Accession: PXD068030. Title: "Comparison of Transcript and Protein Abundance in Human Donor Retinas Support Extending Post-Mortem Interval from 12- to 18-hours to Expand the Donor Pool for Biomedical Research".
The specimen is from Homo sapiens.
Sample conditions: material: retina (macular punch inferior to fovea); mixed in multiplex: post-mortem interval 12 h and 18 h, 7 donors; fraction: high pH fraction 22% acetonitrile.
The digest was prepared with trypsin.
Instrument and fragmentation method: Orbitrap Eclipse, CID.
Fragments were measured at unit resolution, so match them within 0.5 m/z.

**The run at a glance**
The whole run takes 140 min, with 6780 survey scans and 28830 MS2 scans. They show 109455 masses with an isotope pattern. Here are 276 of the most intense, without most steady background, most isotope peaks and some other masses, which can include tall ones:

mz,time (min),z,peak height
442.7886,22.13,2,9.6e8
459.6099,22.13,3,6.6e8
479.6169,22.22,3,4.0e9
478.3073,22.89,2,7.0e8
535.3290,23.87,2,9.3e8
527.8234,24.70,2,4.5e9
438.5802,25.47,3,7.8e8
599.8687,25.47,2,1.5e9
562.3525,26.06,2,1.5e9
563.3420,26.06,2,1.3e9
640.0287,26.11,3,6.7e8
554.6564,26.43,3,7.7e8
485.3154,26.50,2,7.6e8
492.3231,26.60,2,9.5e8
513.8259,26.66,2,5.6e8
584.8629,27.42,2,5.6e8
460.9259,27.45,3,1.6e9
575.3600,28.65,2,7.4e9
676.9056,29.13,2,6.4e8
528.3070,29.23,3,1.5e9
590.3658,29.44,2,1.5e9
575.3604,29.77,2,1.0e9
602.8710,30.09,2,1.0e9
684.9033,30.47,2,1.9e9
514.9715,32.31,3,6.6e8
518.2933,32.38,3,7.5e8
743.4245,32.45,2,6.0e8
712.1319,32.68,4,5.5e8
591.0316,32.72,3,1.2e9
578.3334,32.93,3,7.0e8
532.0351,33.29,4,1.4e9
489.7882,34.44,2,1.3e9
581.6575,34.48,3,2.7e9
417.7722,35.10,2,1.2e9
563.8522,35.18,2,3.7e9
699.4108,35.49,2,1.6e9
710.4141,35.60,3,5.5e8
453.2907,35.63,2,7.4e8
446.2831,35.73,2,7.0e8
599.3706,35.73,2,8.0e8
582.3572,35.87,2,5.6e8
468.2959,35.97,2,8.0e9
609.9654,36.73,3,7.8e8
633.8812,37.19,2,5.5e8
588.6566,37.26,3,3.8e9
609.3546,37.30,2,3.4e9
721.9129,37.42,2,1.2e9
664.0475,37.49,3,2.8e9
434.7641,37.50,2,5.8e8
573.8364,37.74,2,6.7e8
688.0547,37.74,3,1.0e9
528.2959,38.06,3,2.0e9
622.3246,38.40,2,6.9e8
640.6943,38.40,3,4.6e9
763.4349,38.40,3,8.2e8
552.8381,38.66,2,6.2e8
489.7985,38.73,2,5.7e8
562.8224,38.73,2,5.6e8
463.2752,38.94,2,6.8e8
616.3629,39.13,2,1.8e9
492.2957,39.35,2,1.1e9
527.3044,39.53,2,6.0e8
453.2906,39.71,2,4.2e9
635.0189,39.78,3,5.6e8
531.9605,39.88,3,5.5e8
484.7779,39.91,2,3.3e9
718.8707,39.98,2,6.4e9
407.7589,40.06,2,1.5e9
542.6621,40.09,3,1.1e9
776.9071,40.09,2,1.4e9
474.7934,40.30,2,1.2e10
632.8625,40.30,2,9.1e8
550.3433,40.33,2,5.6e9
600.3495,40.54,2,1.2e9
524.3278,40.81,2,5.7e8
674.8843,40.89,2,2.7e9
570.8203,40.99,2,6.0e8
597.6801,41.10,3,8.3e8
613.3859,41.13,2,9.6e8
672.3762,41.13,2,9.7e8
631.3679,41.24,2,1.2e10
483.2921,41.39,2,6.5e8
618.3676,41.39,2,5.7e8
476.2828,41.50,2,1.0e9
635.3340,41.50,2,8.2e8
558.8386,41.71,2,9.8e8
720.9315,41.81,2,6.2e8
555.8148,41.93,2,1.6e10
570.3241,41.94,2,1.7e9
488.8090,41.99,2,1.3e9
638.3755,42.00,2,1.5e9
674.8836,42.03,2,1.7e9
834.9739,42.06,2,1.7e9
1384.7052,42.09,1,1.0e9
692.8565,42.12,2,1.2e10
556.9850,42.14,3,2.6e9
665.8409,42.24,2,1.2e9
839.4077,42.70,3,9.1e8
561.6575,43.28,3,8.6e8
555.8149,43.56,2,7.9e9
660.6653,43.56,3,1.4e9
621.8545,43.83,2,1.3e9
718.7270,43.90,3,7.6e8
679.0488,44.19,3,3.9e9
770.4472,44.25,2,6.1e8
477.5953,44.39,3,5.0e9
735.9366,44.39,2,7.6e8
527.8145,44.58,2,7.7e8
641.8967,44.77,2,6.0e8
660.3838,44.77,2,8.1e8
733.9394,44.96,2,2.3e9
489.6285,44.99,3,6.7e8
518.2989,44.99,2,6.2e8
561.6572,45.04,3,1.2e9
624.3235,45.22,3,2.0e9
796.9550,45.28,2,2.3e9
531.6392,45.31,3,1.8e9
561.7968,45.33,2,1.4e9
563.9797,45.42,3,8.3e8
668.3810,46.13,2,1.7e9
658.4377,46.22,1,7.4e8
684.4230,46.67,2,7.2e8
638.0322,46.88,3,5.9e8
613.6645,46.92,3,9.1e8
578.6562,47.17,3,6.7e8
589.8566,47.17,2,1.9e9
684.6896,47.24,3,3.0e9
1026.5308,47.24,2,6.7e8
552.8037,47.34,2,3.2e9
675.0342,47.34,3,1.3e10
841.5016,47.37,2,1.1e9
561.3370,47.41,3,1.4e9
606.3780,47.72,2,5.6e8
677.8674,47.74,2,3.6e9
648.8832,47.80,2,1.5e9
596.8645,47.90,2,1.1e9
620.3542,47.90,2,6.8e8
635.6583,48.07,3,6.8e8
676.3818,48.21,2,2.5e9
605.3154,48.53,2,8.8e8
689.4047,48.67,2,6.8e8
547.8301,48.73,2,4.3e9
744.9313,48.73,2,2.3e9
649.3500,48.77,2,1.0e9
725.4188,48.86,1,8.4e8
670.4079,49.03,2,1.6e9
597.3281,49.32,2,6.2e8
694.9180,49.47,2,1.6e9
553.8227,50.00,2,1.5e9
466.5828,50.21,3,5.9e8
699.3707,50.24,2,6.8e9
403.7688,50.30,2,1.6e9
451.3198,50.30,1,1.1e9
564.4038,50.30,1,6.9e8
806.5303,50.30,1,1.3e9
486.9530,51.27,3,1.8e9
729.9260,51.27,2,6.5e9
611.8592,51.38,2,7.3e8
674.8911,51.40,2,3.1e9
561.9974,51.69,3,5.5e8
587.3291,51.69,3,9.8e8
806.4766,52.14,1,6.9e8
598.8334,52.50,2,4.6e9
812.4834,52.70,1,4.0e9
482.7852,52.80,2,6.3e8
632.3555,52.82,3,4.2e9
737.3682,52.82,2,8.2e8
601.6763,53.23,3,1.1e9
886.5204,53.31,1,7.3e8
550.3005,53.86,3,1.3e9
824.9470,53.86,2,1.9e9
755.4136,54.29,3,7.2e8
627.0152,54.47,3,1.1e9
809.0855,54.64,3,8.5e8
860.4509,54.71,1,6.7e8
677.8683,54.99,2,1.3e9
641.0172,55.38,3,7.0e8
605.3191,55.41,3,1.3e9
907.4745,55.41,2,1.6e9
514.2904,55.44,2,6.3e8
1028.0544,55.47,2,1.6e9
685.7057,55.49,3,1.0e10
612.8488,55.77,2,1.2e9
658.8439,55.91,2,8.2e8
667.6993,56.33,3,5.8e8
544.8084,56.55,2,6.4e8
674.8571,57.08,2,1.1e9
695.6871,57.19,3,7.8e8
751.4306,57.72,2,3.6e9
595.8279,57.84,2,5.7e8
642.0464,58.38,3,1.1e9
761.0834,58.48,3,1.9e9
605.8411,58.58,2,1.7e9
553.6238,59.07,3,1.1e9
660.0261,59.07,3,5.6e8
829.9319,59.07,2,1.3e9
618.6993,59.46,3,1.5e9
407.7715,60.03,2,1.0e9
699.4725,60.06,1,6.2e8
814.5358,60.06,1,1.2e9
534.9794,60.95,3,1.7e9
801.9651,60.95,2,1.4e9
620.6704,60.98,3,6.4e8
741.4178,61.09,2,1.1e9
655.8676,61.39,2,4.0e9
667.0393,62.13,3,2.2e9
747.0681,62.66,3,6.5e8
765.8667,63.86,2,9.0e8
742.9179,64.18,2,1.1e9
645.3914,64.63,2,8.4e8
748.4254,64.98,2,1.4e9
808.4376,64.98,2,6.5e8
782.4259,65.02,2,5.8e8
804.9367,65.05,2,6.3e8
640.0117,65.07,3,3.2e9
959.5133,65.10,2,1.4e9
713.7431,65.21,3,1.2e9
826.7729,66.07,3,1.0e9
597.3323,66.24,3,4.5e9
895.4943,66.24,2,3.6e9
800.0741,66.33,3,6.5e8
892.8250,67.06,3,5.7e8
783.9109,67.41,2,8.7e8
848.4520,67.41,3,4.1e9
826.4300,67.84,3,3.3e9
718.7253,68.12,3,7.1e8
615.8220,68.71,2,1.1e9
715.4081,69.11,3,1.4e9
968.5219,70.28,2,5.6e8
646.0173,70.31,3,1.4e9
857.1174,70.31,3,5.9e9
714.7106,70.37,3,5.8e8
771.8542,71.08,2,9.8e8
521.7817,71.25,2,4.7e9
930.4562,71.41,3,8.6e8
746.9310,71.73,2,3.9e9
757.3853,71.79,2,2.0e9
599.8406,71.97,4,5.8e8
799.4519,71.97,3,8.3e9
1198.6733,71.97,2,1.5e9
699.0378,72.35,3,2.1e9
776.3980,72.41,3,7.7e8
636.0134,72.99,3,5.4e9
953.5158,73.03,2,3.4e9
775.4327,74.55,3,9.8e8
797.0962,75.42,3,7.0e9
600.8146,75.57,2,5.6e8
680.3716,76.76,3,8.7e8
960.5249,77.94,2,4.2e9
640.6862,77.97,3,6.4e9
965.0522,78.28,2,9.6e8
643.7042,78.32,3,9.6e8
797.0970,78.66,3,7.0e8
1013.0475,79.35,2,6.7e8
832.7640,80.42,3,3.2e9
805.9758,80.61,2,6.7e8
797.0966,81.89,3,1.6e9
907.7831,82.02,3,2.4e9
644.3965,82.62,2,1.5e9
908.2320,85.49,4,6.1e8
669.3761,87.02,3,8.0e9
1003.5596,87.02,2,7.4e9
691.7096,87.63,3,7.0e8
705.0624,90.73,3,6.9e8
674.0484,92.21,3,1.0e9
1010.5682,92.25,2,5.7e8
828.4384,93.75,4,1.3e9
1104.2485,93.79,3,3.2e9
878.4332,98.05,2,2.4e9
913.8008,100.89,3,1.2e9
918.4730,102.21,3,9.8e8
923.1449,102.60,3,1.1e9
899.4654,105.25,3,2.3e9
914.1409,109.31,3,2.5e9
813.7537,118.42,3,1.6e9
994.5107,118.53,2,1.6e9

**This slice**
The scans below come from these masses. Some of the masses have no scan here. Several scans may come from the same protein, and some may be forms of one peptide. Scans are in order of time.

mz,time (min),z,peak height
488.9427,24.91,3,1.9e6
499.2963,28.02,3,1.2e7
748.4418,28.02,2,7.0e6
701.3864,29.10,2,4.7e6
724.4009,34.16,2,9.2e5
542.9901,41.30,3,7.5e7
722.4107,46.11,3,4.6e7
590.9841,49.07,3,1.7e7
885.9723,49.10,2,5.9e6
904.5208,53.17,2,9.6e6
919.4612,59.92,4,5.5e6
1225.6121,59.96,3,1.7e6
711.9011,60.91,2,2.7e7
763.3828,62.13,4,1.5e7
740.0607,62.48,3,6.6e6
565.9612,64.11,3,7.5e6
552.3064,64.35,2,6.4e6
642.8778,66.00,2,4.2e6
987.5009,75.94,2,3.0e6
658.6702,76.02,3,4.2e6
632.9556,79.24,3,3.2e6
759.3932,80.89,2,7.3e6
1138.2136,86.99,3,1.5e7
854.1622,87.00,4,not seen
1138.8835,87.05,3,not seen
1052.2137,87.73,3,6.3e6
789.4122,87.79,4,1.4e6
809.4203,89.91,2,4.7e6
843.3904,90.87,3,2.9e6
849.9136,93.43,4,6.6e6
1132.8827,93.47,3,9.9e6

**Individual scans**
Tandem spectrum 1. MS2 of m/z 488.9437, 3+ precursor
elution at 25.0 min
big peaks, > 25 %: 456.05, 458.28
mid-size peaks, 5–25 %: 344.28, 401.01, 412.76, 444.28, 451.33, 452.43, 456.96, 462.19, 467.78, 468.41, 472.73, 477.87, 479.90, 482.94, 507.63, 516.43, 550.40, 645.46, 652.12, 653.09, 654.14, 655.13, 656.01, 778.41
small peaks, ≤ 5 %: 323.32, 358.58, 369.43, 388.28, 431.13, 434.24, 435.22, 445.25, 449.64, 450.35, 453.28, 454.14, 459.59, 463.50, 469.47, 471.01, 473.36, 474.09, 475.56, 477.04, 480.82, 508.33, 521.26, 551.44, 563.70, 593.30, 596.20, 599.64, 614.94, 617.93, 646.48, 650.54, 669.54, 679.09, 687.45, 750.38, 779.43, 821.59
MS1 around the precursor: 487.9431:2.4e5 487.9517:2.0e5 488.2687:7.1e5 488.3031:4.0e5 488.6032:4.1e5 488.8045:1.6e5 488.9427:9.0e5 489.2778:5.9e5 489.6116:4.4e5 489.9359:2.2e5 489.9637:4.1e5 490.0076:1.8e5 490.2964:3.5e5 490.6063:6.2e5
Fragment matches:
| m/z | ion |
|---|---|
| 451.33 | y1 +K[TMTpro] |
| 550.40 | y2 +V |
| 687.45 | y3 +H |
| 472.73 | y5 2+ +PC[Carbamidomethyl] |
| 516.43 | y6 2+ +S |
| 521.26 | b2 +[TMTpro]-ES |
| 778.41 | b4 +PC[Carbamidomethyl] |
| 458.28 | b5 2+ +H |
| 452.43 | y1 isotope |
| 551.44 | y2 isotope |
| 779.43 | b4 isotope |
Likeliest peptide: [TMTpro]-ESPC[Carbamidomethyl]HVK[TMTpro]
Estimated confidence: high, 98%

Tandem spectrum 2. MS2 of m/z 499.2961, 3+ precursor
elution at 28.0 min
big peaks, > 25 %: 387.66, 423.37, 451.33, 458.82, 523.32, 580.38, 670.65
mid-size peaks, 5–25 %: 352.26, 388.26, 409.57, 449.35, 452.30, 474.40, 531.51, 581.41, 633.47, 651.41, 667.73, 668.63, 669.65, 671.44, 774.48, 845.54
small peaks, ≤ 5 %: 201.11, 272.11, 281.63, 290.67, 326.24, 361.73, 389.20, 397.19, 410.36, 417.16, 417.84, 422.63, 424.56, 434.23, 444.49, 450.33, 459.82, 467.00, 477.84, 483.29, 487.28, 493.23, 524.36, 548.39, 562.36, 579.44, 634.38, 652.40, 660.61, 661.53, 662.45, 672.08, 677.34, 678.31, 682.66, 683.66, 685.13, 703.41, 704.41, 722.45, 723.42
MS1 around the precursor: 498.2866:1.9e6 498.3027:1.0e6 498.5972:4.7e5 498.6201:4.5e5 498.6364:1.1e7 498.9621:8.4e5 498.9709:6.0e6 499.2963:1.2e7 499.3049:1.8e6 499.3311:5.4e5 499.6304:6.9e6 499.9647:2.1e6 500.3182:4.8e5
Fragment matches:
| m/z | ion |
|---|---|
| 451.33 | y1 +K[TMTpro] |
| 580.38 | y2 +E |
| 651.41 | y3 +A |
| 326.24 | y3 2+ |
| 722.45 | y4 +A |
| 361.73 | y4 2+ |
| 703.41 | b4 |
| 352.26 | b4 2+ |
| 774.48 | b5 +A |
| 387.66 | b5 2+ |
| 845.54 | b6 +A |
| 423.37 | b6 2+ |
| 458.82 | b7 2+ +A |
| 523.32 | b8 2+ +E |
| 562.36 | y2-H2O |
| 633.47 | y3-H2O |
| 487.28 | b2-NH3 |
| 581.41 | y2 isotope |
| 634.38 | y3-H2O isotope |
| 652.40 | y3 isotope |
| 704.41 | b4 isotope |
| 723.42 | y4 isotope |
Likeliest peptide: [TMTpro]-AQAQAAAEK[TMTpro]
Estimated confidence: high, 99%

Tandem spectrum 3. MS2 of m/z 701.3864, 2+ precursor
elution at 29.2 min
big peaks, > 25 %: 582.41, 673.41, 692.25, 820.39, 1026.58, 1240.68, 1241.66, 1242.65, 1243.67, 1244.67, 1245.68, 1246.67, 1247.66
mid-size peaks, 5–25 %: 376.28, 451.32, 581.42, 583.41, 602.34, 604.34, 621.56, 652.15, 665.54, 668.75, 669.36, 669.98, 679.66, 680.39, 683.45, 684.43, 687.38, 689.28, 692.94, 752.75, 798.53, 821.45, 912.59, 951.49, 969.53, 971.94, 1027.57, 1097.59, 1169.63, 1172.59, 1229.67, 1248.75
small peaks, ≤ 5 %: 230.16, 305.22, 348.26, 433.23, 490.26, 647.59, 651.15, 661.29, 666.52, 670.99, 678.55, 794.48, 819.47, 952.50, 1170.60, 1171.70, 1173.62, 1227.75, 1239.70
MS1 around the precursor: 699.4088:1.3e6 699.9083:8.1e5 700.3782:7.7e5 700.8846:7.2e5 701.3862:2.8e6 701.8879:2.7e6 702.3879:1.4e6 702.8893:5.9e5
Fragment matches:
| m/z | ion |
|---|---|
| 451.32 | y1 +K[TMTpro] |
| 582.41 | y2 +M |
| 798.53 | y4 +TD |
| 912.59 | y5 +N |
| 969.53 | y6 +G |
| 1026.58 | y7 +G |
| 376.28 | b1 +[TMTpro]-A |
| 433.23 | b2 +G |
| 490.26 | b3 +G |
| 604.34 | b4 +N |
| 820.39 | b6 +TD |
| 951.49 | b7 +M |
| 680.39 | y3-NH3 |
| 687.38 | b5-H2O |
| 348.26 | a1 |
| 692.25 | prec-H2O 2+ |
| 583.41 | y2 isotope |
| 821.45 | b6 isotope |
| 1027.57 | y7 isotope |
Likeliest peptide: [TMTpro]-AGGNTDMK[TMTpro]
Estimated confidence: high, 99%

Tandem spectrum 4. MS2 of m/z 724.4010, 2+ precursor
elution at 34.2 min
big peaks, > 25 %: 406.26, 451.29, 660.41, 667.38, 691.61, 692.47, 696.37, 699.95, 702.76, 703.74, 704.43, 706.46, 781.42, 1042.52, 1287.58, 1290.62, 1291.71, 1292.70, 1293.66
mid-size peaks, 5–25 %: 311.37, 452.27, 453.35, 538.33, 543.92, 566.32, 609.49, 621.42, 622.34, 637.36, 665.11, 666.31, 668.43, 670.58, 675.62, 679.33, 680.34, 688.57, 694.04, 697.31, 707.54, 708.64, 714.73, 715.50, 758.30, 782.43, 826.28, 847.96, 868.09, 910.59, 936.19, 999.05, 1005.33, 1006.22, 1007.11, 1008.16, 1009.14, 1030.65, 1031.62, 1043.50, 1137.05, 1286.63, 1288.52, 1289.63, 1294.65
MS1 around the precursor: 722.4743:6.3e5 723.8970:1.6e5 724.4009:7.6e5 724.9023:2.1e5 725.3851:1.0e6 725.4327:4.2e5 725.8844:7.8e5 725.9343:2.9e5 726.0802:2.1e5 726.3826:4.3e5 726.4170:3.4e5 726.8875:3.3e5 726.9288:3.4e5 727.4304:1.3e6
Fragment matches:
| m/z | ion |
|---|---|
| 451.29 | y1 +K[TMTpro] |
| 538.33 | y2 +S |
| 667.38 | y3 +E |
| 782.43 | y4 +D |
| 1042.52 | y6 +PY |
| 406.26 | b1 +[TMTpro]-T |
| 666.31 | b3 +PY |
| 781.42 | b4 +D |
| 715.50 | prec-H2O 2+ |
| 452.27 | y1 isotope |
| 668.43 | y3 isotope |
| 1043.50 | y6 isotope |
Likeliest peptide: [TMTpro]-TPYDESK[TMTpro]
Estimated confidence: fairly high, 95%

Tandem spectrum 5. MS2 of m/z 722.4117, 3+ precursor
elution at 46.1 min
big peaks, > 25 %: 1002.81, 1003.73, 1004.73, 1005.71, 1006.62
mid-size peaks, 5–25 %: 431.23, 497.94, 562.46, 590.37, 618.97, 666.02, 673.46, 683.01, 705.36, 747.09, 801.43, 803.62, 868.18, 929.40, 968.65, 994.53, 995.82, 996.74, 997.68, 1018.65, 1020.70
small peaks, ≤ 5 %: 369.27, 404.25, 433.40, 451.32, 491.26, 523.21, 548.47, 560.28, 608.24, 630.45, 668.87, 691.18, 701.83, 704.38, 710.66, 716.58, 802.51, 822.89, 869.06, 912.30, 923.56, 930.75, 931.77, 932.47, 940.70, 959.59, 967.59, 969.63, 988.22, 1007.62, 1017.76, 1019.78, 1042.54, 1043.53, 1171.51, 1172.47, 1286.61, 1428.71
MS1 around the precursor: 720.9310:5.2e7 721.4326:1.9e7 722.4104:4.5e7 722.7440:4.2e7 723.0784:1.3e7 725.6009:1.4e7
Fragment matches:
| m/z | ion |
|---|---|
| 431.23 | y3 +QQR |
| 560.28 | y4 +E |
| 673.46 | y5 +L |
| 801.43 | y6 +Q |
| 929.40 | y7 +Q |
| 1042.54 | y8 +L |
| 1171.51 | y9 +E |
| 1428.71 | y11 +QE |
| 369.27 | b1 2+ +[TMTpro]-K[TMTpro] |
| 433.40 | b2 2+ +Q |
| 994.53 | b3 +E |
| 497.94 | b3 2+ |
| 562.46 | b4 2+ +E |
| 618.97 | b5 2+ +L |
| 683.01 | b6 2+ +Q |
| 747.09 | b7 2+ +Q |
| 803.62 | b8 2+ +L |
| 868.18 | b9 2+ +E |
| 995.82 | b11 2+ +QQ |
| 802.51 | y6 isotope |
| 1043.53 | y8 isotope |
| 1172.47 | y9 isotope |
Likeliest peptide: [TMTpro]-K[TMTpro]QEELQQLEQQR
Estimated confidence: high, 99%

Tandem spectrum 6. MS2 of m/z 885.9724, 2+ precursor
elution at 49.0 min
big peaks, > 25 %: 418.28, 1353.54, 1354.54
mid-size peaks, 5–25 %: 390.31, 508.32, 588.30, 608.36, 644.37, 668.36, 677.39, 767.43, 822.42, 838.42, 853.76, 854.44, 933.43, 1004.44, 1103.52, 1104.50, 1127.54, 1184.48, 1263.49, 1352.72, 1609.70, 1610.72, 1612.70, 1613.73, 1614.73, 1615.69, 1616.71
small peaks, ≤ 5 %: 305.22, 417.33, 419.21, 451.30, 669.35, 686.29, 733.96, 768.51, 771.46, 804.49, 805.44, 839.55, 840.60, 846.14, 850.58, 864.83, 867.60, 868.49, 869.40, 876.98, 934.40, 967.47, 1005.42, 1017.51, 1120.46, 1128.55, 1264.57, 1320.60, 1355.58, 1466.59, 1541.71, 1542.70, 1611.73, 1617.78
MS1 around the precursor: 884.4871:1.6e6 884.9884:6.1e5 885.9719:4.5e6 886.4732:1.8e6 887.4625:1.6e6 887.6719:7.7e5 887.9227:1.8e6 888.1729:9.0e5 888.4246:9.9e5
Fragment matches:
| m/z | ion |
|---|---|
| 451.30 | y1 +K[TMTpro] |
| 508.32 | y2 +G |
| 668.36 | y3 +C[Carbamidomethyl] |
| 767.43 | y4 +V |
| 838.42 | y5 +A |
| 967.47 | y6 +E |
| 1127.54 | y7 +C[Carbamidomethyl] |
| 1353.54 | y9 +PE |
| 677.39 | y9 2+ |
| 418.28 | b1 +[TMTpro]-L |
| 644.37 | b3 +PE |
| 804.49 | b4 +C[Carbamidomethyl] |
| 933.43 | b5 +E |
| 1004.44 | b6 +A |
| 1103.52 | b7 +V |
| 1263.49 | b8 +C[Carbamidomethyl] |
| 1320.60 | b9 +G |
| 390.31 | a1 |
| 876.98 | prec-H2O 2+ |
| 419.21 | b1 isotope |
| 669.35 | y3 isotope |
| 768.51 | y4 isotope |
| 839.55 | y5 isotope |
| 934.40 | b5 isotope |
| 1005.42 | b6 isotope |
| 1104.50 | b7 isotope |
| 1128.55 | y7 isotope |
| 1264.57 | b8 isotope |
| 1354.54 | y9 isotope |
Likeliest peptide: [TMTpro]-LPEC[Carbamidomethyl]EAVC[Carbamidomethyl]GK[TMTpro]
Estimated confidence: high, 99%

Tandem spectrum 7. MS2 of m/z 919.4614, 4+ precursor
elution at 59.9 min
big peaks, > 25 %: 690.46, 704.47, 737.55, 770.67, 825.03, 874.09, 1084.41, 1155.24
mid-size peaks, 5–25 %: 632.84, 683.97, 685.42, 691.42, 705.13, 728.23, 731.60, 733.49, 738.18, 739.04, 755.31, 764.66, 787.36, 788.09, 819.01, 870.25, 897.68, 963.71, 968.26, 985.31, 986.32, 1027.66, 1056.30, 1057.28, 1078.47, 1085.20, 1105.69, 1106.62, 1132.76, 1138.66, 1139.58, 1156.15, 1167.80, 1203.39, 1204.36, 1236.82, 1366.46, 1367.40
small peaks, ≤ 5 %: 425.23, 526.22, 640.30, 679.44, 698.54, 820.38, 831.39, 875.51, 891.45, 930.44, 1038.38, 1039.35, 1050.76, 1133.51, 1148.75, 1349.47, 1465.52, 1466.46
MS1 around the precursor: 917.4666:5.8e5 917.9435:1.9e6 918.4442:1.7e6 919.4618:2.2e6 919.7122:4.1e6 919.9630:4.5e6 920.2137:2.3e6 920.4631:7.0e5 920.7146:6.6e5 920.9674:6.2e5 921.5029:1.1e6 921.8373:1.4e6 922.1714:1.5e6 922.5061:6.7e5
Fragment matches:
| m/z | ion |
|---|---|
| 425.23 | y3 +YSR |
| 526.22 | y4 +T |
| 640.30 | y5 +N |
| 755.31 | y6 +D |
| 870.25 | y7 +D |
| 985.31 | y8 +D |
| 1056.30 | y9 +A |
| 1203.39 | y10 +F |
| 1366.46 | y11 +Y |
| 1465.52 | y12 +V |
| 1148.75 | y21 2+ |
| 632.84 | b8 2+ |
| 690.46 | b9 2+ +D |
| 739.04 | b10 2+ +P |
| 787.36 | b11 2+ +P |
| 963.71 | b15 2+ |
| 1027.66 | b16 2+ +Q |
| 1105.69 | b18 2+ +GV |
| 1155.24 | b19 2+ +V |
| 738.18 | y6-NH3 |
| 968.26 | y8-NH3 |
| 1038.38 | y9-H2O |
| 1349.47 | y11-NH3 |
| 986.32 | y8 isotope |
| 1057.28 | y9 isotope |
| 1204.36 | y10 isotope |
| 1367.40 | y11 isotope |
| 1466.46 | y12 isotope |
Likeliest peptide: [TMTpro]-GGAVGGEK[TMTpro]DPPPPGTQGVVYFADDDNTYSR
Estimated confidence: high, 99%

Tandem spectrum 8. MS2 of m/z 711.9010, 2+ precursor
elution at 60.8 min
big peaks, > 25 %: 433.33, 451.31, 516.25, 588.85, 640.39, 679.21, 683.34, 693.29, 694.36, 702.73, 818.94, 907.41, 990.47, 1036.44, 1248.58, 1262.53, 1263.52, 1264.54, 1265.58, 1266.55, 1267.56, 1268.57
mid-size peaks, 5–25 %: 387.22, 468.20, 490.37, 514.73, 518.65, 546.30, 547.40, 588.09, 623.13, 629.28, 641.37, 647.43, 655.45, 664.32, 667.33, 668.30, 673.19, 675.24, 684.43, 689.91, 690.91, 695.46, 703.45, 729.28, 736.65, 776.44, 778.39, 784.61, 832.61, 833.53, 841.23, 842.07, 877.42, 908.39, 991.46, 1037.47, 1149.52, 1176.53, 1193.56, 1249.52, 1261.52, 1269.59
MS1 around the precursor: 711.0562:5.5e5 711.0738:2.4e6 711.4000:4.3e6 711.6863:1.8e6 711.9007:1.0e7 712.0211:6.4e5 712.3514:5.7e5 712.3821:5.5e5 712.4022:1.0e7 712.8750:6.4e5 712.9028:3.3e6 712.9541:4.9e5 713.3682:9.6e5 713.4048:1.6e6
Fragment matches:
| m/z | ion |
|---|---|
| 387.22 | y3 +LVR |
| 516.25 | y4 +E |
| 776.44 | y6 +ME |
| 877.42 | y7 +T |
| 990.47 | y8 +I |
| 433.33 | b1 +[TMTpro]-Q |
| 546.30 | b2 +I |
| 647.43 | b3 +T |
| 778.39 | b4 +M |
| 907.41 | b5 +E |
| 1036.44 | b6 +E |
| 1149.52 | b7 +L |
| 1248.58 | b8 +V |
| 629.28 | b3-H2O |
| 702.73 | prec-H2O 2+ |
| 908.39 | b5 isotope |
| 991.46 | y8 isotope |
| 1037.47 | b6 isotope |
| 1249.52 | b8 isotope |
Likeliest peptide: [TMTpro]-QITMEELVR
Estimated confidence: high, 99%

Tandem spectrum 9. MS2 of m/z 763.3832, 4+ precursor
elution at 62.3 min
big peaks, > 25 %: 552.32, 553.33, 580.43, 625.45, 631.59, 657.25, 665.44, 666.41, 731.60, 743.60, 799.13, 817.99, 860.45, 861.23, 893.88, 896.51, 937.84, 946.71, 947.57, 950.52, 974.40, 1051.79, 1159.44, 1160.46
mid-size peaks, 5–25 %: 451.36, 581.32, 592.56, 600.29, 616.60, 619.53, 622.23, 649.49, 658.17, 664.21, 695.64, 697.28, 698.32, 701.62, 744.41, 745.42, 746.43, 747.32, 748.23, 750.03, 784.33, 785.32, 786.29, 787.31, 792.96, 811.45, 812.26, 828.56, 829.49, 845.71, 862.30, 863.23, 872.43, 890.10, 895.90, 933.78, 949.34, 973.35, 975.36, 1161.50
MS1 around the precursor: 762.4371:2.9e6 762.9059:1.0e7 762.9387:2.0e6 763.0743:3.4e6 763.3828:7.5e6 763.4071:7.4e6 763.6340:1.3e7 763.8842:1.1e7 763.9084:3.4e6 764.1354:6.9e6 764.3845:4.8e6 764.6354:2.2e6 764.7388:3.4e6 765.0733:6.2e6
Fragment matches: none made
Likeliest peptide: none found

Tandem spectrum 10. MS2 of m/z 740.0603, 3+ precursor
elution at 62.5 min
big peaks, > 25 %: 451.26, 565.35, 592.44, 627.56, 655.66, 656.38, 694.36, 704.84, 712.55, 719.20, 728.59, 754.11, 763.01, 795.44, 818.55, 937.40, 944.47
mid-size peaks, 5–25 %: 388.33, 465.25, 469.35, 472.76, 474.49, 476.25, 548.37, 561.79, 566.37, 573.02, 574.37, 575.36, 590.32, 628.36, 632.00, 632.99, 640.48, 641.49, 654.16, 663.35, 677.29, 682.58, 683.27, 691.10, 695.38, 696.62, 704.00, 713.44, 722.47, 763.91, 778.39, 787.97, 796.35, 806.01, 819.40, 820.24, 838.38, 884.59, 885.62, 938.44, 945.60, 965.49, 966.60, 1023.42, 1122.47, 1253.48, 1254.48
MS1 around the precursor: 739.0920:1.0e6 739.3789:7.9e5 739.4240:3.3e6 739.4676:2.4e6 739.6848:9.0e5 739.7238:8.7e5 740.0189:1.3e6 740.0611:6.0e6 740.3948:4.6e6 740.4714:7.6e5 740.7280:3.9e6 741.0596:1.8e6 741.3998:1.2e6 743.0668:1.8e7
Fragment matches:
| m/z | ion |
|---|---|
| 451.26 | y1 +K[TMTpro] |
| 565.35 | y2 +N |
| 694.36 | y3 +E |
| 795.44 | y4 +T |
| 965.49 | y6 +GL |
| 641.49 | y9 2+ +GQM |
| 691.10 | y10 2+ +V |
| 838.38 | b4 |
| 937.40 | b5 +V |
| 1122.47 | b7 +GQ |
| 561.79 | b7 2+ |
| 1253.48 | b8 +M |
| 627.56 | b8 2+ |
| 655.66 | b9 2+ +G |
| 712.55 | b10 2+ +L |
| 763.01 | b11 2+ +T |
| 677.29 | y3-NH3 |
| 778.39 | y4-NH3 |
| 754.11 | b11-H2O 2+ |
| 818.55 | b12-H2O 2+ |
| 663.35 | a3 |
| 884.59 | b13 2+ or y13-NH3 2+ |
| 566.37 | y2 isotope |
| 695.38 | y3 isotope |
| 796.35 | y4 isotope |
| 938.44 | b5 isotope |
| 1254.48 | b8 isotope |
Likeliest peptide: [TMTpro]-EEQFVGQMGLTENK[TMTpro]
Estimated confidence: high, 99%

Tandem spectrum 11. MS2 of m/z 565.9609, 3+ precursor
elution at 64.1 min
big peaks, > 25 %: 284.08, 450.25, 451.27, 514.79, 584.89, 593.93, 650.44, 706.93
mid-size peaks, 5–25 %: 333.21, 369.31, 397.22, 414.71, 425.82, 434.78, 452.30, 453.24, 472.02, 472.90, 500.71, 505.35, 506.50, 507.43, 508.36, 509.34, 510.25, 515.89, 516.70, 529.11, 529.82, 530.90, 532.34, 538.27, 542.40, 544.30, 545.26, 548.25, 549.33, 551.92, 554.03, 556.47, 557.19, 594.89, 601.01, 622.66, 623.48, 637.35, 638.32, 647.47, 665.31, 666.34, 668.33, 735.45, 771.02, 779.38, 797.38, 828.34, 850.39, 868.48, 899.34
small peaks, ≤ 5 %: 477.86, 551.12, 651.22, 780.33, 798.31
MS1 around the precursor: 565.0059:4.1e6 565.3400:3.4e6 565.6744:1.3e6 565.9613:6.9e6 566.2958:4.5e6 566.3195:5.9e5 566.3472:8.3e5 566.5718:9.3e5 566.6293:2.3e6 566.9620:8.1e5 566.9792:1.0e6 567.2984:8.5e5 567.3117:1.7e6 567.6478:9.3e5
Fragment matches:
| m/z | ion |
|---|---|
| 451.27 | y1 +K[TMTpro] |
| 508.36 | y2 +G |
| 797.38 | y4 +EC[Carbamidomethyl] |
| 868.48 | y5 +A |
| 434.78 | y5 2+ |
| 828.34 | b4 |
| 414.71 | b4 2+ |
| 899.34 | b5 +A |
| 450.25 | b5 2+ |
| 514.79 | y6 2+ or b6 2+ |
| 650.44 | b3-H2O or y3-H2O |
| 668.33 | y3 or b3 |
| 452.30 | y1 isotope |
| 798.31 | y4 isotope |
Likeliest peptide: [TMTpro]-SYIC[Carbamidomethyl]AEC[Carbamidomethyl]GK[TMTpro]
Estimated confidence: medium, 80%

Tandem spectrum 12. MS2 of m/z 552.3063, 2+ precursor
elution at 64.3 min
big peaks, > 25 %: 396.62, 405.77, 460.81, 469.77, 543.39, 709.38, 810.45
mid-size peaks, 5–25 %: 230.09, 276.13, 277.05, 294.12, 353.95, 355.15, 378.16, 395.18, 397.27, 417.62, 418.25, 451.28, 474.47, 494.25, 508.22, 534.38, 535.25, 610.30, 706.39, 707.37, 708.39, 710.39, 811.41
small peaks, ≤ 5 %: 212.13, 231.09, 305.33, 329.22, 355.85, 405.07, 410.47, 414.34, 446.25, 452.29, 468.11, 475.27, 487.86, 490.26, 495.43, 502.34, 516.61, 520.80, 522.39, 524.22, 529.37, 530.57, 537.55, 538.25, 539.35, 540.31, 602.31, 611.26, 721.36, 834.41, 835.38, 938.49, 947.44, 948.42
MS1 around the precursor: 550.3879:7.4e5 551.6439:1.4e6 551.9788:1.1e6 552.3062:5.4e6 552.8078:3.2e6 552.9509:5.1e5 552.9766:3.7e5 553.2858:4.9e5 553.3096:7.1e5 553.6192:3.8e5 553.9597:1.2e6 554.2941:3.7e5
Fragment matches:
| m/z | ion |
|---|---|
| 294.12 | y2 +QF |
| 395.18 | y3 +T |
| 494.25 | y4 +V |
| 610.30 | b3 +[TMTpro]-YAA |
| 709.38 | b4 +V |
| 810.45 | b5 +T |
| 938.49 | b6 +Q |
| 276.13 | y2-H2O |
| 378.16 | y3-NH3 |
| 543.39 | prec-H2O 2+ |
| 495.43 | y4 isotope |
| 611.26 | b3 isotope |
| 710.39 | b4 isotope |
| 811.41 | b5 isotope |
Likeliest peptide: [TMTpro]-YAAVTQF
Estimated confidence: high, 99%

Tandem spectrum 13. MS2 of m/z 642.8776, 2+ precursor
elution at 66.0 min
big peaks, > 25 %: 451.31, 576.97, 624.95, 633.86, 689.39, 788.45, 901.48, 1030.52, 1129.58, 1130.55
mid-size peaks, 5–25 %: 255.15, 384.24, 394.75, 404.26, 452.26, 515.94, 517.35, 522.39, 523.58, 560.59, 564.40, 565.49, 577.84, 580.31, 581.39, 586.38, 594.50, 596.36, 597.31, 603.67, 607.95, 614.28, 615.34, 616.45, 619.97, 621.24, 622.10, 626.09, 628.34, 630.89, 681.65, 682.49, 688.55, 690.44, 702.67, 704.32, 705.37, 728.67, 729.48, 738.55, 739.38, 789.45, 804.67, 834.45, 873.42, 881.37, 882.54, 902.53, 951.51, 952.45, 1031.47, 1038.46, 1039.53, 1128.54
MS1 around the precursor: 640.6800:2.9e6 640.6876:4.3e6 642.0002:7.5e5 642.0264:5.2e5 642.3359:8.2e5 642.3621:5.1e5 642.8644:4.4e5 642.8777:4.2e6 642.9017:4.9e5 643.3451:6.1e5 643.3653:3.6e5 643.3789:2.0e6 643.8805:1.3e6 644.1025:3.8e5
Fragment matches:
| m/z | ion |
|---|---|
| 255.15 | y2 +VH |
| 384.24 | y3 +E |
| 596.36 | y5 +VI |
| 881.37 | y8 +LGD |
| 404.26 | b1 +[TMTpro]-V |
| 517.35 | b2 +L |
| 689.39 | b4 +GD |
| 788.45 | b5 +V |
| 901.48 | b6 +I |
| 1030.52 | b7 +E |
| 1129.58 | b8 +V |
| 633.86 | prec-H2O 2+ |
| 597.31 | y5 isotope |
| 690.44 | b4 isotope |
| 789.45 | b5 isotope |
| 902.53 | b6 isotope |
| 1031.47 | b7 isotope |
| 1130.55 | b8 isotope |
Likeliest peptide: [TMTpro]-VLGDVIEVH
Estimated confidence: high, 99%

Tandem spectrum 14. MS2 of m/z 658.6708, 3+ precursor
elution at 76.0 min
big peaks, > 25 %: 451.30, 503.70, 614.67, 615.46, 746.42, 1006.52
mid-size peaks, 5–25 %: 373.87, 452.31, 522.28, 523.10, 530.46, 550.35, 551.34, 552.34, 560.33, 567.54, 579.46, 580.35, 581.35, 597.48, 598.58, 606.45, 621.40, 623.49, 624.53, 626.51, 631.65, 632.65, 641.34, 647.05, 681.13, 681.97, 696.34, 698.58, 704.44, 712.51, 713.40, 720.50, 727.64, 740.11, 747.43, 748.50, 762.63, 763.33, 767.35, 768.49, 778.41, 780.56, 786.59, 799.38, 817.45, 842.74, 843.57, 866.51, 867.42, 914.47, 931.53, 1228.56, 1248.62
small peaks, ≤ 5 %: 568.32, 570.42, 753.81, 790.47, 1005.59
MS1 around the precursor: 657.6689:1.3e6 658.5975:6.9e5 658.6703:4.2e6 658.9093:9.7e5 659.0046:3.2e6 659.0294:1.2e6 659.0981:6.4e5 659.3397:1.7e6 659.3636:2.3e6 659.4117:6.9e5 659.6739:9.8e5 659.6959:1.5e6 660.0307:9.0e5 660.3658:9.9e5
Fragment matches:
| m/z | ion |
|---|---|
| 550.35 | y4 |
| 746.42 | y6 +PV |
| 373.87 | y6 2+ |
| 817.45 | y7 +A |
| 931.53 | y8 +N |
| 753.81 | y13 2+ |
| 712.51 | b3 +[TMTpro]-YLM |
| 799.38 | b4 +S |
| 914.47 | b5 +D |
| 1228.56 | b8 +ENA |
| 614.67 | b8 2+ |
| 786.59 | b11 2+ +PVF |
| 570.42 | b7-H2O 2+ |
| 579.46 | b7 2+ or y10-H2O 2+ |
| 551.34 | y4 isotope |
| 747.43 | y6 isotope |
Likeliest peptide: [TMTpro]-YLMSDENAPVFLDR
Estimated confidence: high, 99%

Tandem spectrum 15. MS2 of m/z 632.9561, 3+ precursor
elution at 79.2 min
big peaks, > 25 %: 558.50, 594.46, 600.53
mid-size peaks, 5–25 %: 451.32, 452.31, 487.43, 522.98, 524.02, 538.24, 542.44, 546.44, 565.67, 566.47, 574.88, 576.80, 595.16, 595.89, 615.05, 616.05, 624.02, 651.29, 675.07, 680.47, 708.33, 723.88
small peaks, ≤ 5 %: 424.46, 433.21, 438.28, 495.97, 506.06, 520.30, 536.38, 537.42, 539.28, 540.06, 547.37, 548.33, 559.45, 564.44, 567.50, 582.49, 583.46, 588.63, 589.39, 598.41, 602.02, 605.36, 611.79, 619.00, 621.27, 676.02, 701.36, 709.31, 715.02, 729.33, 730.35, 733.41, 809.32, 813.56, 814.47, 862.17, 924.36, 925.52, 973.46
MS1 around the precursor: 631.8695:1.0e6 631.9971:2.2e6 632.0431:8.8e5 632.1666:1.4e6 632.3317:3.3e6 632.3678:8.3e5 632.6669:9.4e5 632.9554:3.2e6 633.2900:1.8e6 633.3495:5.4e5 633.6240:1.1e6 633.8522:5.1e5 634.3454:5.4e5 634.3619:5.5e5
Fragment matches:
| m/z | ion |
|---|---|
| 451.32 | y3 +EM[Oxidation]R |
| 538.24 | y4 +S |
| 651.29 | y5 +L |
| 708.33 | y6 +G |
| 924.36 | y8 +DT |
| 973.46 | b5 |
| 487.43 | b5 2+ |
| 595.16 | b7 2+ +DT |
| 680.47 | b9 2+ +GL |
| 615.05 | b8-H2O 2+ |
| 600.53 | prec-H3PO4 3+ |
| 539.28 | y4 isotope |
| 709.31 | y6 isotope |
| 925.52 | y8 isotope |
Likeliest peptide: [TMTpro]-APS[Phospho]WFDTGLSEM[Oxidation]R
Estimated confidence: fairly high, 95%

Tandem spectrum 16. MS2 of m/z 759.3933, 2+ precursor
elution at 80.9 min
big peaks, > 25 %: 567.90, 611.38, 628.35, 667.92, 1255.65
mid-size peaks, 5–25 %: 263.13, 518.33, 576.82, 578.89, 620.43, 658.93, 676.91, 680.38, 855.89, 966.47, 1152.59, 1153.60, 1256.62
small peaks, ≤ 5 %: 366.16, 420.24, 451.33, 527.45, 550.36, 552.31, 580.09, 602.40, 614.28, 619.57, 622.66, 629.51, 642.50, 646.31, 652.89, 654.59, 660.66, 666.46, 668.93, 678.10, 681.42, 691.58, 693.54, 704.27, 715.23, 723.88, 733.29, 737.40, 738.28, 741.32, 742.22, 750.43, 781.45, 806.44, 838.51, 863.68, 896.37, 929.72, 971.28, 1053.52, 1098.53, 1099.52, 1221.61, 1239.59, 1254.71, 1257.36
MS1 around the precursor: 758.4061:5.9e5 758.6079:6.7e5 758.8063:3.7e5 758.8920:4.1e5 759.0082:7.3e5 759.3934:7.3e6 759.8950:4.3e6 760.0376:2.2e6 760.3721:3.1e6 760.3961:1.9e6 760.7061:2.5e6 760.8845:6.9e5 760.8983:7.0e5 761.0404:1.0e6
Fragment matches:
| m/z | ion |
|---|---|
| 366.16 | y3 +SLF |
| 552.31 | y5 +SV |
| 1098.53 | y10 |
| 420.24 | b1 +[TMTpro]-D |
| 781.45 | b4 +PYT |
| 966.47 | b6 +GQ |
| 1053.52 | b7 +S |
| 1152.59 | b8 +V |
| 1239.59 | b9 +S |
| 1221.61 | b9-H2O |
| 750.43 | prec-H2O 2+ |
| 1099.52 | y10 isotope |
| 1153.60 | b8 isotope |
Likeliest peptide: [TMTpro]-DPYTGQSVSLF
Estimated confidence: fairly high, 90%

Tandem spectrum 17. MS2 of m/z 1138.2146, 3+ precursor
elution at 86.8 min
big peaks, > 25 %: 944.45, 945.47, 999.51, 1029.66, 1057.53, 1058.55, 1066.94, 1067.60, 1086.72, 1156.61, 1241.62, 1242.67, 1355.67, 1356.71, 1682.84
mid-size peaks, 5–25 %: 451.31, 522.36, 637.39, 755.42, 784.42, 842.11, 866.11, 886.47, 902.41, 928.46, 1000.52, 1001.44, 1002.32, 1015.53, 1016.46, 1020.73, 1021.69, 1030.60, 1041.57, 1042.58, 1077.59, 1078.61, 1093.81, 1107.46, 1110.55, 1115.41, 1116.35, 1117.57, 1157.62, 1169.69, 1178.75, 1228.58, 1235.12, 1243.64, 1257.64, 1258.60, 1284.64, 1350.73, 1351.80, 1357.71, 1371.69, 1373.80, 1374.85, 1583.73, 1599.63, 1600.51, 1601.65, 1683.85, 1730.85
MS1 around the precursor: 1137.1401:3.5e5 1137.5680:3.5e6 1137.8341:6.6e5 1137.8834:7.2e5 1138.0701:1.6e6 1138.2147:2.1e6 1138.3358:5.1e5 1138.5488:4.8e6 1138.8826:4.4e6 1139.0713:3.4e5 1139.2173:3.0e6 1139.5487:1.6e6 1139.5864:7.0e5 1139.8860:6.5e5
Fragment matches:
| m/z | ion |
|---|---|
| 451.31 | y1 +K[TMTpro] |
| 522.36 | y2 +A |
| 637.39 | y3 +D |
| 784.42 | y4 +M[Oxidation] |
| 944.45 | y5 +C[Carbamidomethyl] |
| 1057.53 | y6 +L |
| 1156.61 | y7 +V |
| 1284.64 | y9 +GA |
| 1730.85 | y13 |
| 866.11 | y13 2+ |
| 1029.66 | y16 2+ +PMV |
| 1086.72 | y17 2+ +N |
| 755.42 | b4 |
| 886.47 | b5 +M |
| 999.51 | b6 +I |
| 1241.62 | b8 +EI |
| 1355.67 | b9 +N |
| 1583.73 | b11 +PM |
| 1682.84 | b12 +V |
| 842.11 | b12 2+ |
| 1093.81 | b17 2+ |
| 1178.75 | b19 2+ +AV |
| 1235.12 | b20 2+ +L |
| 1077.59 | y17-H2O 2+ |
| 1110.55 | b7-H2O |
| 1169.69 | b19-H2O 2+ |
| 945.47 | y5 isotope |
| 1000.52 | b6 isotope |
| 1058.55 | y6 isotope |
| 1157.62 | y7 isotope |
| 1242.67 | b8 isotope |
| 1356.71 | b9 isotope |
| 1683.85 | b12 isotope |
Likeliest peptide: [TMTpro]-YDATMIEINPMVEDSDGAVLC[Carbamidomethyl]M[Oxidation]DAK[TMTpro]
Estimated confidence: high, 99%

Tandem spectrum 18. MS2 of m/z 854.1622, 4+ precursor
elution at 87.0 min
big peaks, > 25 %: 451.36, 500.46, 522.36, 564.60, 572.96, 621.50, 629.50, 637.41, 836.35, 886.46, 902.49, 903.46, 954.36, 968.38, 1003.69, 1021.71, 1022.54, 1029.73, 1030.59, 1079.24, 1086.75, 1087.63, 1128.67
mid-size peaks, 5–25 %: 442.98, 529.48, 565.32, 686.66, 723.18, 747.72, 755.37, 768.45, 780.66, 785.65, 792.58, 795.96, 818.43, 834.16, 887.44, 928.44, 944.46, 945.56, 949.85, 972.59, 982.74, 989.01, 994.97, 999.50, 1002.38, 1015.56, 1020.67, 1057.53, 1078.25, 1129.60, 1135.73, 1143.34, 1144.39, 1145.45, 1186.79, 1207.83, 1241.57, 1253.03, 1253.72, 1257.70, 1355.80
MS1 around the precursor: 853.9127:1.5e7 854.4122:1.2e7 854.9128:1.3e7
Fragment matches:
| m/z | ion |
|---|---|
| 451.36 | y1 +K[TMTpro] |
| 522.36 | y2 +A |
| 637.41 | y3 +D |
| 768.45 | y4 +M |
| 928.44 | y5 +C[Carbamidomethyl] |
| 1029.73 | y16 2+ |
| 1086.75 | y17 2+ +N |
| 1143.34 | y18 2+ +I |
| 1207.83 | y19 2+ +E |
| 755.37 | b4 |
| 886.46 | b5 +M |
| 999.50 | b6 +I |
| 1128.67 | b7 +E |
| 1241.57 | b8 +I |
| 621.50 | b8 2+ |
| 1355.80 | b9 +N |
| 1015.56 | b15 2+ |
| 1186.79 | b19 2+ |
| 565.32 | b2-H2O |
| 887.44 | b5 isotope |
| 1129.60 | b7 isotope |
Likeliest peptide: [TMTpro]-YDATMIEINPM[Oxidation]VEDSDGAVLC[Carbamidomethyl]MDAK[TMTpro] picked at isotope +1
Estimated confidence: low, 45%
Other contenders: [TMTpro]-YDATMIEINPMVEDSDGAVLC[Carbamidomethyl]M[Oxidation]DAK[TMTpro] picked at isotope +1 - very low, 35%; [TMTpro]-YDATMIEINP[Oxidation]MVEDSDGAVLC[Carbamidomethyl]MDAK[TMTpro] picked at isotope +1 - very low, 10%
The doubt is over which residue is modified.

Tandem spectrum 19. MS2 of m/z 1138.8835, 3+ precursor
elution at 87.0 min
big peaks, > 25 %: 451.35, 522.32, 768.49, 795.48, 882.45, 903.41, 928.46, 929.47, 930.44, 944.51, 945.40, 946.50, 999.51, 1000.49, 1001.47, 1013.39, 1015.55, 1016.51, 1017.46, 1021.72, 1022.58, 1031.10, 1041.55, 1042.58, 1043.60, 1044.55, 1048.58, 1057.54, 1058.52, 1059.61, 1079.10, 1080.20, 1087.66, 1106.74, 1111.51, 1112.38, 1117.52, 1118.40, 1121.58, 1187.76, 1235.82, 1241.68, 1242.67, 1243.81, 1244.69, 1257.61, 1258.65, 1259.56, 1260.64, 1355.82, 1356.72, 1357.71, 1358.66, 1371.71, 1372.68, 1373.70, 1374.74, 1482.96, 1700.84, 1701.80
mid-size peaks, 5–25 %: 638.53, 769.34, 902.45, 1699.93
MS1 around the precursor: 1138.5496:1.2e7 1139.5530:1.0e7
Fragment matches:
| m/z | ion |
|---|---|
| 451.35 | y1 +K[TMTpro] |
| 522.32 | y2 +A |
| 768.49 | y4 +MD |
| 928.46 | y5 +C[Carbamidomethyl] |
| 1041.55 | y6 +L |
| 1021.72 | y16 2+ |
| 902.45 | b5 |
| 1257.61 | b8 +IEI |
| 1371.71 | b9 +N |
| 1015.55 | b6 or b15 2+ |
Likeliest peptide: [TMTpro]-YDATM[Oxidation]IEINPMVEDSDGAVLC[Carbamidomethyl]MDAK[TMTpro] picked at isotope +2
Estimated confidence: low, 60%
Other contenders: [TMTpro]-YDATMIEINPM[Oxidation]VEDSDGAVLC[Carbamidomethyl]MDAK[TMTpro] picked at isotope +2 - very low, 20%
The doubt is over which residue is modified.

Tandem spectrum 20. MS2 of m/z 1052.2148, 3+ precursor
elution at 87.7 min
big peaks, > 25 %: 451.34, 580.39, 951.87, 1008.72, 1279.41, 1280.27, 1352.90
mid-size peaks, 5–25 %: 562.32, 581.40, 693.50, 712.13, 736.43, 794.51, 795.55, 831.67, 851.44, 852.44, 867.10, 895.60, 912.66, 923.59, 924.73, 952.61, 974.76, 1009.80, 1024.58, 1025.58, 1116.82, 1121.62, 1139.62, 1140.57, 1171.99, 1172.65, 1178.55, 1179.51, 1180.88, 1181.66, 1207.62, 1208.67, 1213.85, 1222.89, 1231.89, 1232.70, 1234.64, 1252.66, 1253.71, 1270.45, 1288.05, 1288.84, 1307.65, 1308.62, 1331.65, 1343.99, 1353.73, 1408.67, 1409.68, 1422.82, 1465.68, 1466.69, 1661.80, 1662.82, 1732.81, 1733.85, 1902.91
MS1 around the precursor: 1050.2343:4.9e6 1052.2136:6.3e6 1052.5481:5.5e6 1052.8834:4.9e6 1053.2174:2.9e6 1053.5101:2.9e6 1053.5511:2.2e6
Fragment matches:
| m/z | ion |
|---|---|
| 451.34 | y1 +K[TMTpro] |
| 580.39 | y2 +E |
| 693.50 | y3 +L |
| 794.51 | y4 +T |
| 923.59 | y5 +E |
| 1024.58 | y6 +T |
| 1139.62 | y7 +D |
| 1252.66 | y8 +L |
| 1422.82 | y10 +GI |
| 712.13 | y10 2+ |
| 736.43 | b4 |
| 851.44 | b5 +D |
| 1178.55 | b8 +PTE |
| 1307.65 | b9 +E |
| 1408.67 | b10 +T |
| 1465.68 | b11 +G |
| 1661.80 | b13 +PV |
| 831.67 | b13 2+ |
| 1732.81 | b14 +A |
| 867.10 | b14 2+ |
| 895.60 | b15 2+ +G |
| 1902.91 | b16 +I |
| 951.87 | b16 2+ |
| 1008.72 | b17 2+ +L |
| 1116.82 | b19 2+ +DT |
| 1231.89 | b21 2+ +ET |
| 1288.05 | b22 2+ +L |
| 1352.90 | b23 2+ +E |
| 562.32 | y2-H2O |
| 1121.62 | y7-H2O |
| 1234.64 | y8-H2O |
| 1171.99 | b20-H2O 2+ |
| 1222.89 | b21-H2O 2+ |
| 1279.41 | b22-H2O 2+ |
| 581.40 | y2 isotope |
| 795.55 | y4 isotope |
| 852.44 | b5 isotope |
| 1140.57 | y7 isotope |
| 1179.51 | b8 isotope |
| 1308.62 | b9 isotope |
| 1409.68 | b10 isotope |
| 1466.69 | b11 isotope |
| 1662.82 | b13 isotope |
| 1733.85 | b14 isotope |
Likeliest peptide: [TMTpro]-ASWSDPTEETGPVAGILDTETLEK[TMTpro]
Estimated confidence: high, 99%

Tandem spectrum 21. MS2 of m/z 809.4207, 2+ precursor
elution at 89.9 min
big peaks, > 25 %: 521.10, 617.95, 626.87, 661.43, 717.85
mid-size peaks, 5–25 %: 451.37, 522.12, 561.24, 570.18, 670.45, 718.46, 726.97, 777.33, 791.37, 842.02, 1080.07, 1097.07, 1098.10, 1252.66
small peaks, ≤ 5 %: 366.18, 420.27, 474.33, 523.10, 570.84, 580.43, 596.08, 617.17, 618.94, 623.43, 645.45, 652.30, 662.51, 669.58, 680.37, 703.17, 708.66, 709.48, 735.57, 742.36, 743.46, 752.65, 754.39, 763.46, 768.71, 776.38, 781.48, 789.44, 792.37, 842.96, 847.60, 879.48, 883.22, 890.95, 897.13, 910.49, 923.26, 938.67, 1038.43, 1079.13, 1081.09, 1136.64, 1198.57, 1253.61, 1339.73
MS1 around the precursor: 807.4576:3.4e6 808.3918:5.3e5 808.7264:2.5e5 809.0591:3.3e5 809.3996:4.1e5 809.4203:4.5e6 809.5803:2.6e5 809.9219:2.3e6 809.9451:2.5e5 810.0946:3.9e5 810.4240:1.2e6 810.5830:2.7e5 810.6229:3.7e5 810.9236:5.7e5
Fragment matches:
| m/z | ion |
|---|---|
| 366.18 | y3 +SLF |
| 580.43 | y5 +TI |
| 420.27 | b1 +[TMTpro]-D |
| 680.37 | b3 +PY |
| 781.48 | b4 +T |
| 910.49 | b5 +E |
| 1038.43 | b6 +Q |
| 1252.66 | b8 +TI |
| 1339.73 | b9 +S |
| 763.46 | b4-H2O |
| 652.30 | a3 |
| 1253.61 | b8 isotope |
Likeliest peptide: [TMTpro]-DPYTEQTISLF
Estimated confidence: fairly high, 90%

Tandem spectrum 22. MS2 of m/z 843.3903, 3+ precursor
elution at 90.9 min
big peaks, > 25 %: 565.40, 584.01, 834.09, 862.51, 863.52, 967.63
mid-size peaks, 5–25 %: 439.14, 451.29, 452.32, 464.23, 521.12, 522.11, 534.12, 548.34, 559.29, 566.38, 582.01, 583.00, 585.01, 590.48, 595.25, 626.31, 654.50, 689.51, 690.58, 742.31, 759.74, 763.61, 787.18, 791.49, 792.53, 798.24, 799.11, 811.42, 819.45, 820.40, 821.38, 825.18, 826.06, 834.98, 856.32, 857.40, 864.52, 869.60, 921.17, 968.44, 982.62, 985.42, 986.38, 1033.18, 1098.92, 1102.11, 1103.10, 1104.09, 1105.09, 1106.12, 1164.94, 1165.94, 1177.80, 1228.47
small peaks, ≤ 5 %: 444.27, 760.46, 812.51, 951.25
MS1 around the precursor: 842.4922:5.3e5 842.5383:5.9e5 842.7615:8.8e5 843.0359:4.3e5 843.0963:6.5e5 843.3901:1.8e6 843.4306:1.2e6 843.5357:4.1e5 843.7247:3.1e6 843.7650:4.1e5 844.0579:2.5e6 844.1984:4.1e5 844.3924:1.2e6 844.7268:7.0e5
Fragment matches:
| m/z | ion |
|---|---|
| 464.23 | y3 +C[Carbamidomethyl]ER |
| 595.25 | y4 +M |
| 742.31 | y5 +F |
| 856.32 | y6 +N |
| 985.42 | y7 +E |
| 1228.47 | y9 +GW |
| 834.09 | y13 2+ |
| 869.60 | y14 2+ +A |
| 982.62 | y16 2+ +PE |
| 565.40 | b2 +[TMTpro]-FI |
| 791.49 | b4 +PE |
| 862.51 | b5 +A |
| 967.63 | b14 2+ |
| 1033.18 | b15 2+ +M |
| 1104.09 | b16-H2O 2+ |
| 566.38 | b2 isotope |
| 792.53 | b4 isotope |
| 857.40 | y6 isotope |
| 863.52 | b5 isotope |
| 986.38 | y7 isotope |
Likeliest peptide: [TMTpro]-FIPEAPPEDGWENFMC[Carbamidomethyl]ER
Estimated confidence: high, 99%

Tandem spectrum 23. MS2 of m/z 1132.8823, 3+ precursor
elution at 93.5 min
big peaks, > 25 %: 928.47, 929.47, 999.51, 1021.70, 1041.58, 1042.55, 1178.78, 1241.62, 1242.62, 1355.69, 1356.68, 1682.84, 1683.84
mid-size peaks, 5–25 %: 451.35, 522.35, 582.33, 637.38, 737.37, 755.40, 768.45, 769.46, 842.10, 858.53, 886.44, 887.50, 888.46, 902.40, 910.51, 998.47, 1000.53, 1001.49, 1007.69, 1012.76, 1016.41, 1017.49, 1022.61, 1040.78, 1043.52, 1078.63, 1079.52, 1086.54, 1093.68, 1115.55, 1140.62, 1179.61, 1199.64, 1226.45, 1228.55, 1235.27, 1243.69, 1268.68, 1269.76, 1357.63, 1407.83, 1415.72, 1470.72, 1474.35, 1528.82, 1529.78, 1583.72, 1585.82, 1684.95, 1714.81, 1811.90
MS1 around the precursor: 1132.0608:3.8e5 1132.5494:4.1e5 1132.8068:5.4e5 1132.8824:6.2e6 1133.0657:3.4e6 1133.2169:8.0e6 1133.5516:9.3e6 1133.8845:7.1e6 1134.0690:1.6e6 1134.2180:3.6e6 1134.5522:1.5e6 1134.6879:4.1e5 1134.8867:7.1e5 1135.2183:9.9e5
Against scan 17, this peptide measures about 16.00 Da lighter. The peaks in common include scan 17's b12, b12 2+, b17 2+, b19 2+, b20 2+, y1, y2 and y3. Shifted by that mass: that scan's y4 to 768.45, y5 to 928.47, y6 to 1041.58, y7 to 1140.62, y9 to 1268.68.
Fragment matches:
| m/z | ion |
|---|---|
| 451.35 | y1 +K[TMTpro] |
| 522.35 | y2 +A |
| 637.38 | y3 +D |
| 768.45 | y4 +M |
| 928.47 | y5 +C[Carbamidomethyl] |
| 1041.58 | y6 +L |
| 1140.62 | y7 +V |
| 1268.68 | y9 +GA |
| 1470.72 | y11 +SD |
| 1585.82 | y12 +D |
| 1714.81 | y13 +E |
| 1021.70 | y16 2+ +PMV |
| 1078.63 | y17 2+ +N |
| 1199.64 | y19 2+ +EI |
| 1407.83 | y23 2+ |
| 755.40 | b4 |
| 886.44 | b5 +M |
| 999.51 | b6 +I |
| 1241.62 | b8 +EI |
| 1355.69 | b9 +N |
| 1583.72 | b11 +PM |
| 1682.84 | b12 +V |
| 842.10 | b12 2+ |
| 1811.90 | b13 +E |
| 1007.69 | b15 2+ +DS |
| 1093.68 | b17 2+ +DG |
| 1178.78 | b19 2+ +AV |
| 1235.27 | b20 2+ +L |
| 910.51 | y5-H2O |
| 737.37 | b4-H2O |
| 998.47 | b15-H2O 2+ |
| 769.46 | y4 isotope |
| 887.50 | b5 isotope |
| 929.47 | y5 isotope |
| 1000.53 | b6 isotope |
| 1042.55 | y6 isotope |
| 1242.62 | b8 isotope |
| 1269.76 | y9 isotope |
| 1356.68 | b9 isotope |
| 1683.84 | b12 isotope |
Likeliest peptide: [TMTpro]-YDATMIEINPMVEDSDGAVLC[Carbamidomethyl]MDAK[TMTpro]
Estimated confidence: high, 99%

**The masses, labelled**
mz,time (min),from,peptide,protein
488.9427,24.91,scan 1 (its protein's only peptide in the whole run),[TMTpro]-ESPC[Carbamidomethyl]HVK[TMTpro],HERC3 (rests on one peptide)
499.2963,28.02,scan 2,[TMTpro]-AQAQAAAEK[TMTpro],PLEC
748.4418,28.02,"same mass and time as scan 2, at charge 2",[TMTpro]-AQAQAAAEK[TMTpro],PLEC
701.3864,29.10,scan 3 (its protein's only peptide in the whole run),[TMTpro]-AGGNTDMK[TMTpro],LMOD1 (rests on one peptide)
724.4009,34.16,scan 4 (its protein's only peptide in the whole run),[TMTpro]-TPYDESK[TMTpro],BPTF (rests on one peptide)
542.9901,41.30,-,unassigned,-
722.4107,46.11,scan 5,[TMTpro]-K[TMTpro]QEELQQLEQQR,PLEC
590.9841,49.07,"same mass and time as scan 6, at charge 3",[TMTpro]-LPEC[Carbamidomethyl]EAVC[Carbamidomethyl]GK[TMTpro],HP (or a close relative)
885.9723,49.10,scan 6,[TMTpro]-LPEC[Carbamidomethyl]EAVC[Carbamidomethyl]GK[TMTpro],HP (or a close relative)
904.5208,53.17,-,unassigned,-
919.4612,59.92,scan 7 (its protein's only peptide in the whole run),[TMTpro]-GGAVGGEK[TMTpro]DPPPPGTQGVVYFADDDNTYSR,B3GAT3 (rests on one peptide)
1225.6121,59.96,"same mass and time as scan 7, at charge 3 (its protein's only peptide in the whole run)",[TMTpro]-GGAVGGEK[TMTpro]DPPPPGTQGVVYFADDDNTYSR,B3GAT3 (rests on one peptide)
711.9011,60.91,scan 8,[TMTpro]-QITMEELVR,PLEC
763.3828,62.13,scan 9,unassigned,-
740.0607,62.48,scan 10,[TMTpro]-EEQFVGQMGLTENK[TMTpro],PDZD8
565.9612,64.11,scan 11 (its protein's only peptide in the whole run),[TMTpro]-SYIC[Carbamidomethyl]AEC[Carbamidomethyl]GK[TMTpro] (uncertain),"ZNF81, if the peptide is right (rests on one peptide)"
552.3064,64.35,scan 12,[TMTpro]-YAAVTQF,NPEPPS (or a close relative)
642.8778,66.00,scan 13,[TMTpro]-VLGDVIEVH,CRYAB
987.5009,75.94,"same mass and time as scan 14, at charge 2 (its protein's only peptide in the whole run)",[TMTpro]-YLMSDENAPVFLDR,PLCB4 (rests on one peptide)
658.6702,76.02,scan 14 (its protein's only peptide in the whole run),[TMTpro]-YLMSDENAPVFLDR,PLCB4 (rests on one peptide)
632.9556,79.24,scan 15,[TMTpro]-APS[Phospho]WFDTGLSEM[Oxidation]R,CRYAB
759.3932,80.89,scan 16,[TMTpro]-DPYTGQSVSLF,PLEC
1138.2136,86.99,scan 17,[TMTpro]-YDATMIEINPMVEDSDGAVLC[Carbamidomethyl]M[Oxidation]DAK[TMTpro],SUCLA2
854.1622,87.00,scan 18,[TMTpro]-YDATMIEINPM[Oxidation]VEDSDGAVLC[Carbamidomethyl]MDAK[TMTpro] picked at isotope +1 (site uncertain),SUCLA2
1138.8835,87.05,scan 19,[TMTpro]-YDATM[Oxidation]IEINPMVEDSDGAVLC[Carbamidomethyl]MDAK[TMTpro] picked at isotope +2 (uncertain),"SUCLA2, if the peptide is right"
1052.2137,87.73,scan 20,[TMTpro]-ASWSDPTEETGPVAGILDTETLEK[TMTpro],PLEC
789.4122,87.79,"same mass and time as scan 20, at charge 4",[TMTpro]-ASWSDPTEETGPVAGILDTETLEK[TMTpro],PLEC
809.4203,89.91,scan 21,[TMTpro]-DPYTEQTISLF,PLEC
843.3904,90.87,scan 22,[TMTpro]-FIPEAPPEDGWENFMC[Carbamidomethyl]ER,PFKL
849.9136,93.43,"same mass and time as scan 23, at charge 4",[TMTpro]-YDATMIEINPMVEDSDGAVLC[Carbamidomethyl]MDAK[TMTpro],SUCLA2
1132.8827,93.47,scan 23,[TMTpro]-YDATMIEINPMVEDSDGAVLC[Carbamidomethyl]MDAK[TMTpro],SUCLA2

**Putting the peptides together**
- Scans 2, 5, 8, 16, 20 and 21: 6 peptides of Plectin (PLEC, Q15149). These scans cover residues 2266-2274, 2706-2717, 3244-3254, 3910-3920, 4028-4036 and 4405-4428 of its 4684 residues.
- Scans 13 and 15: 2 peptides of Alpha-crystallin B chain (CRYAB, P02511). These scans cover residues 57-69 and 93-101 of its 175 residues.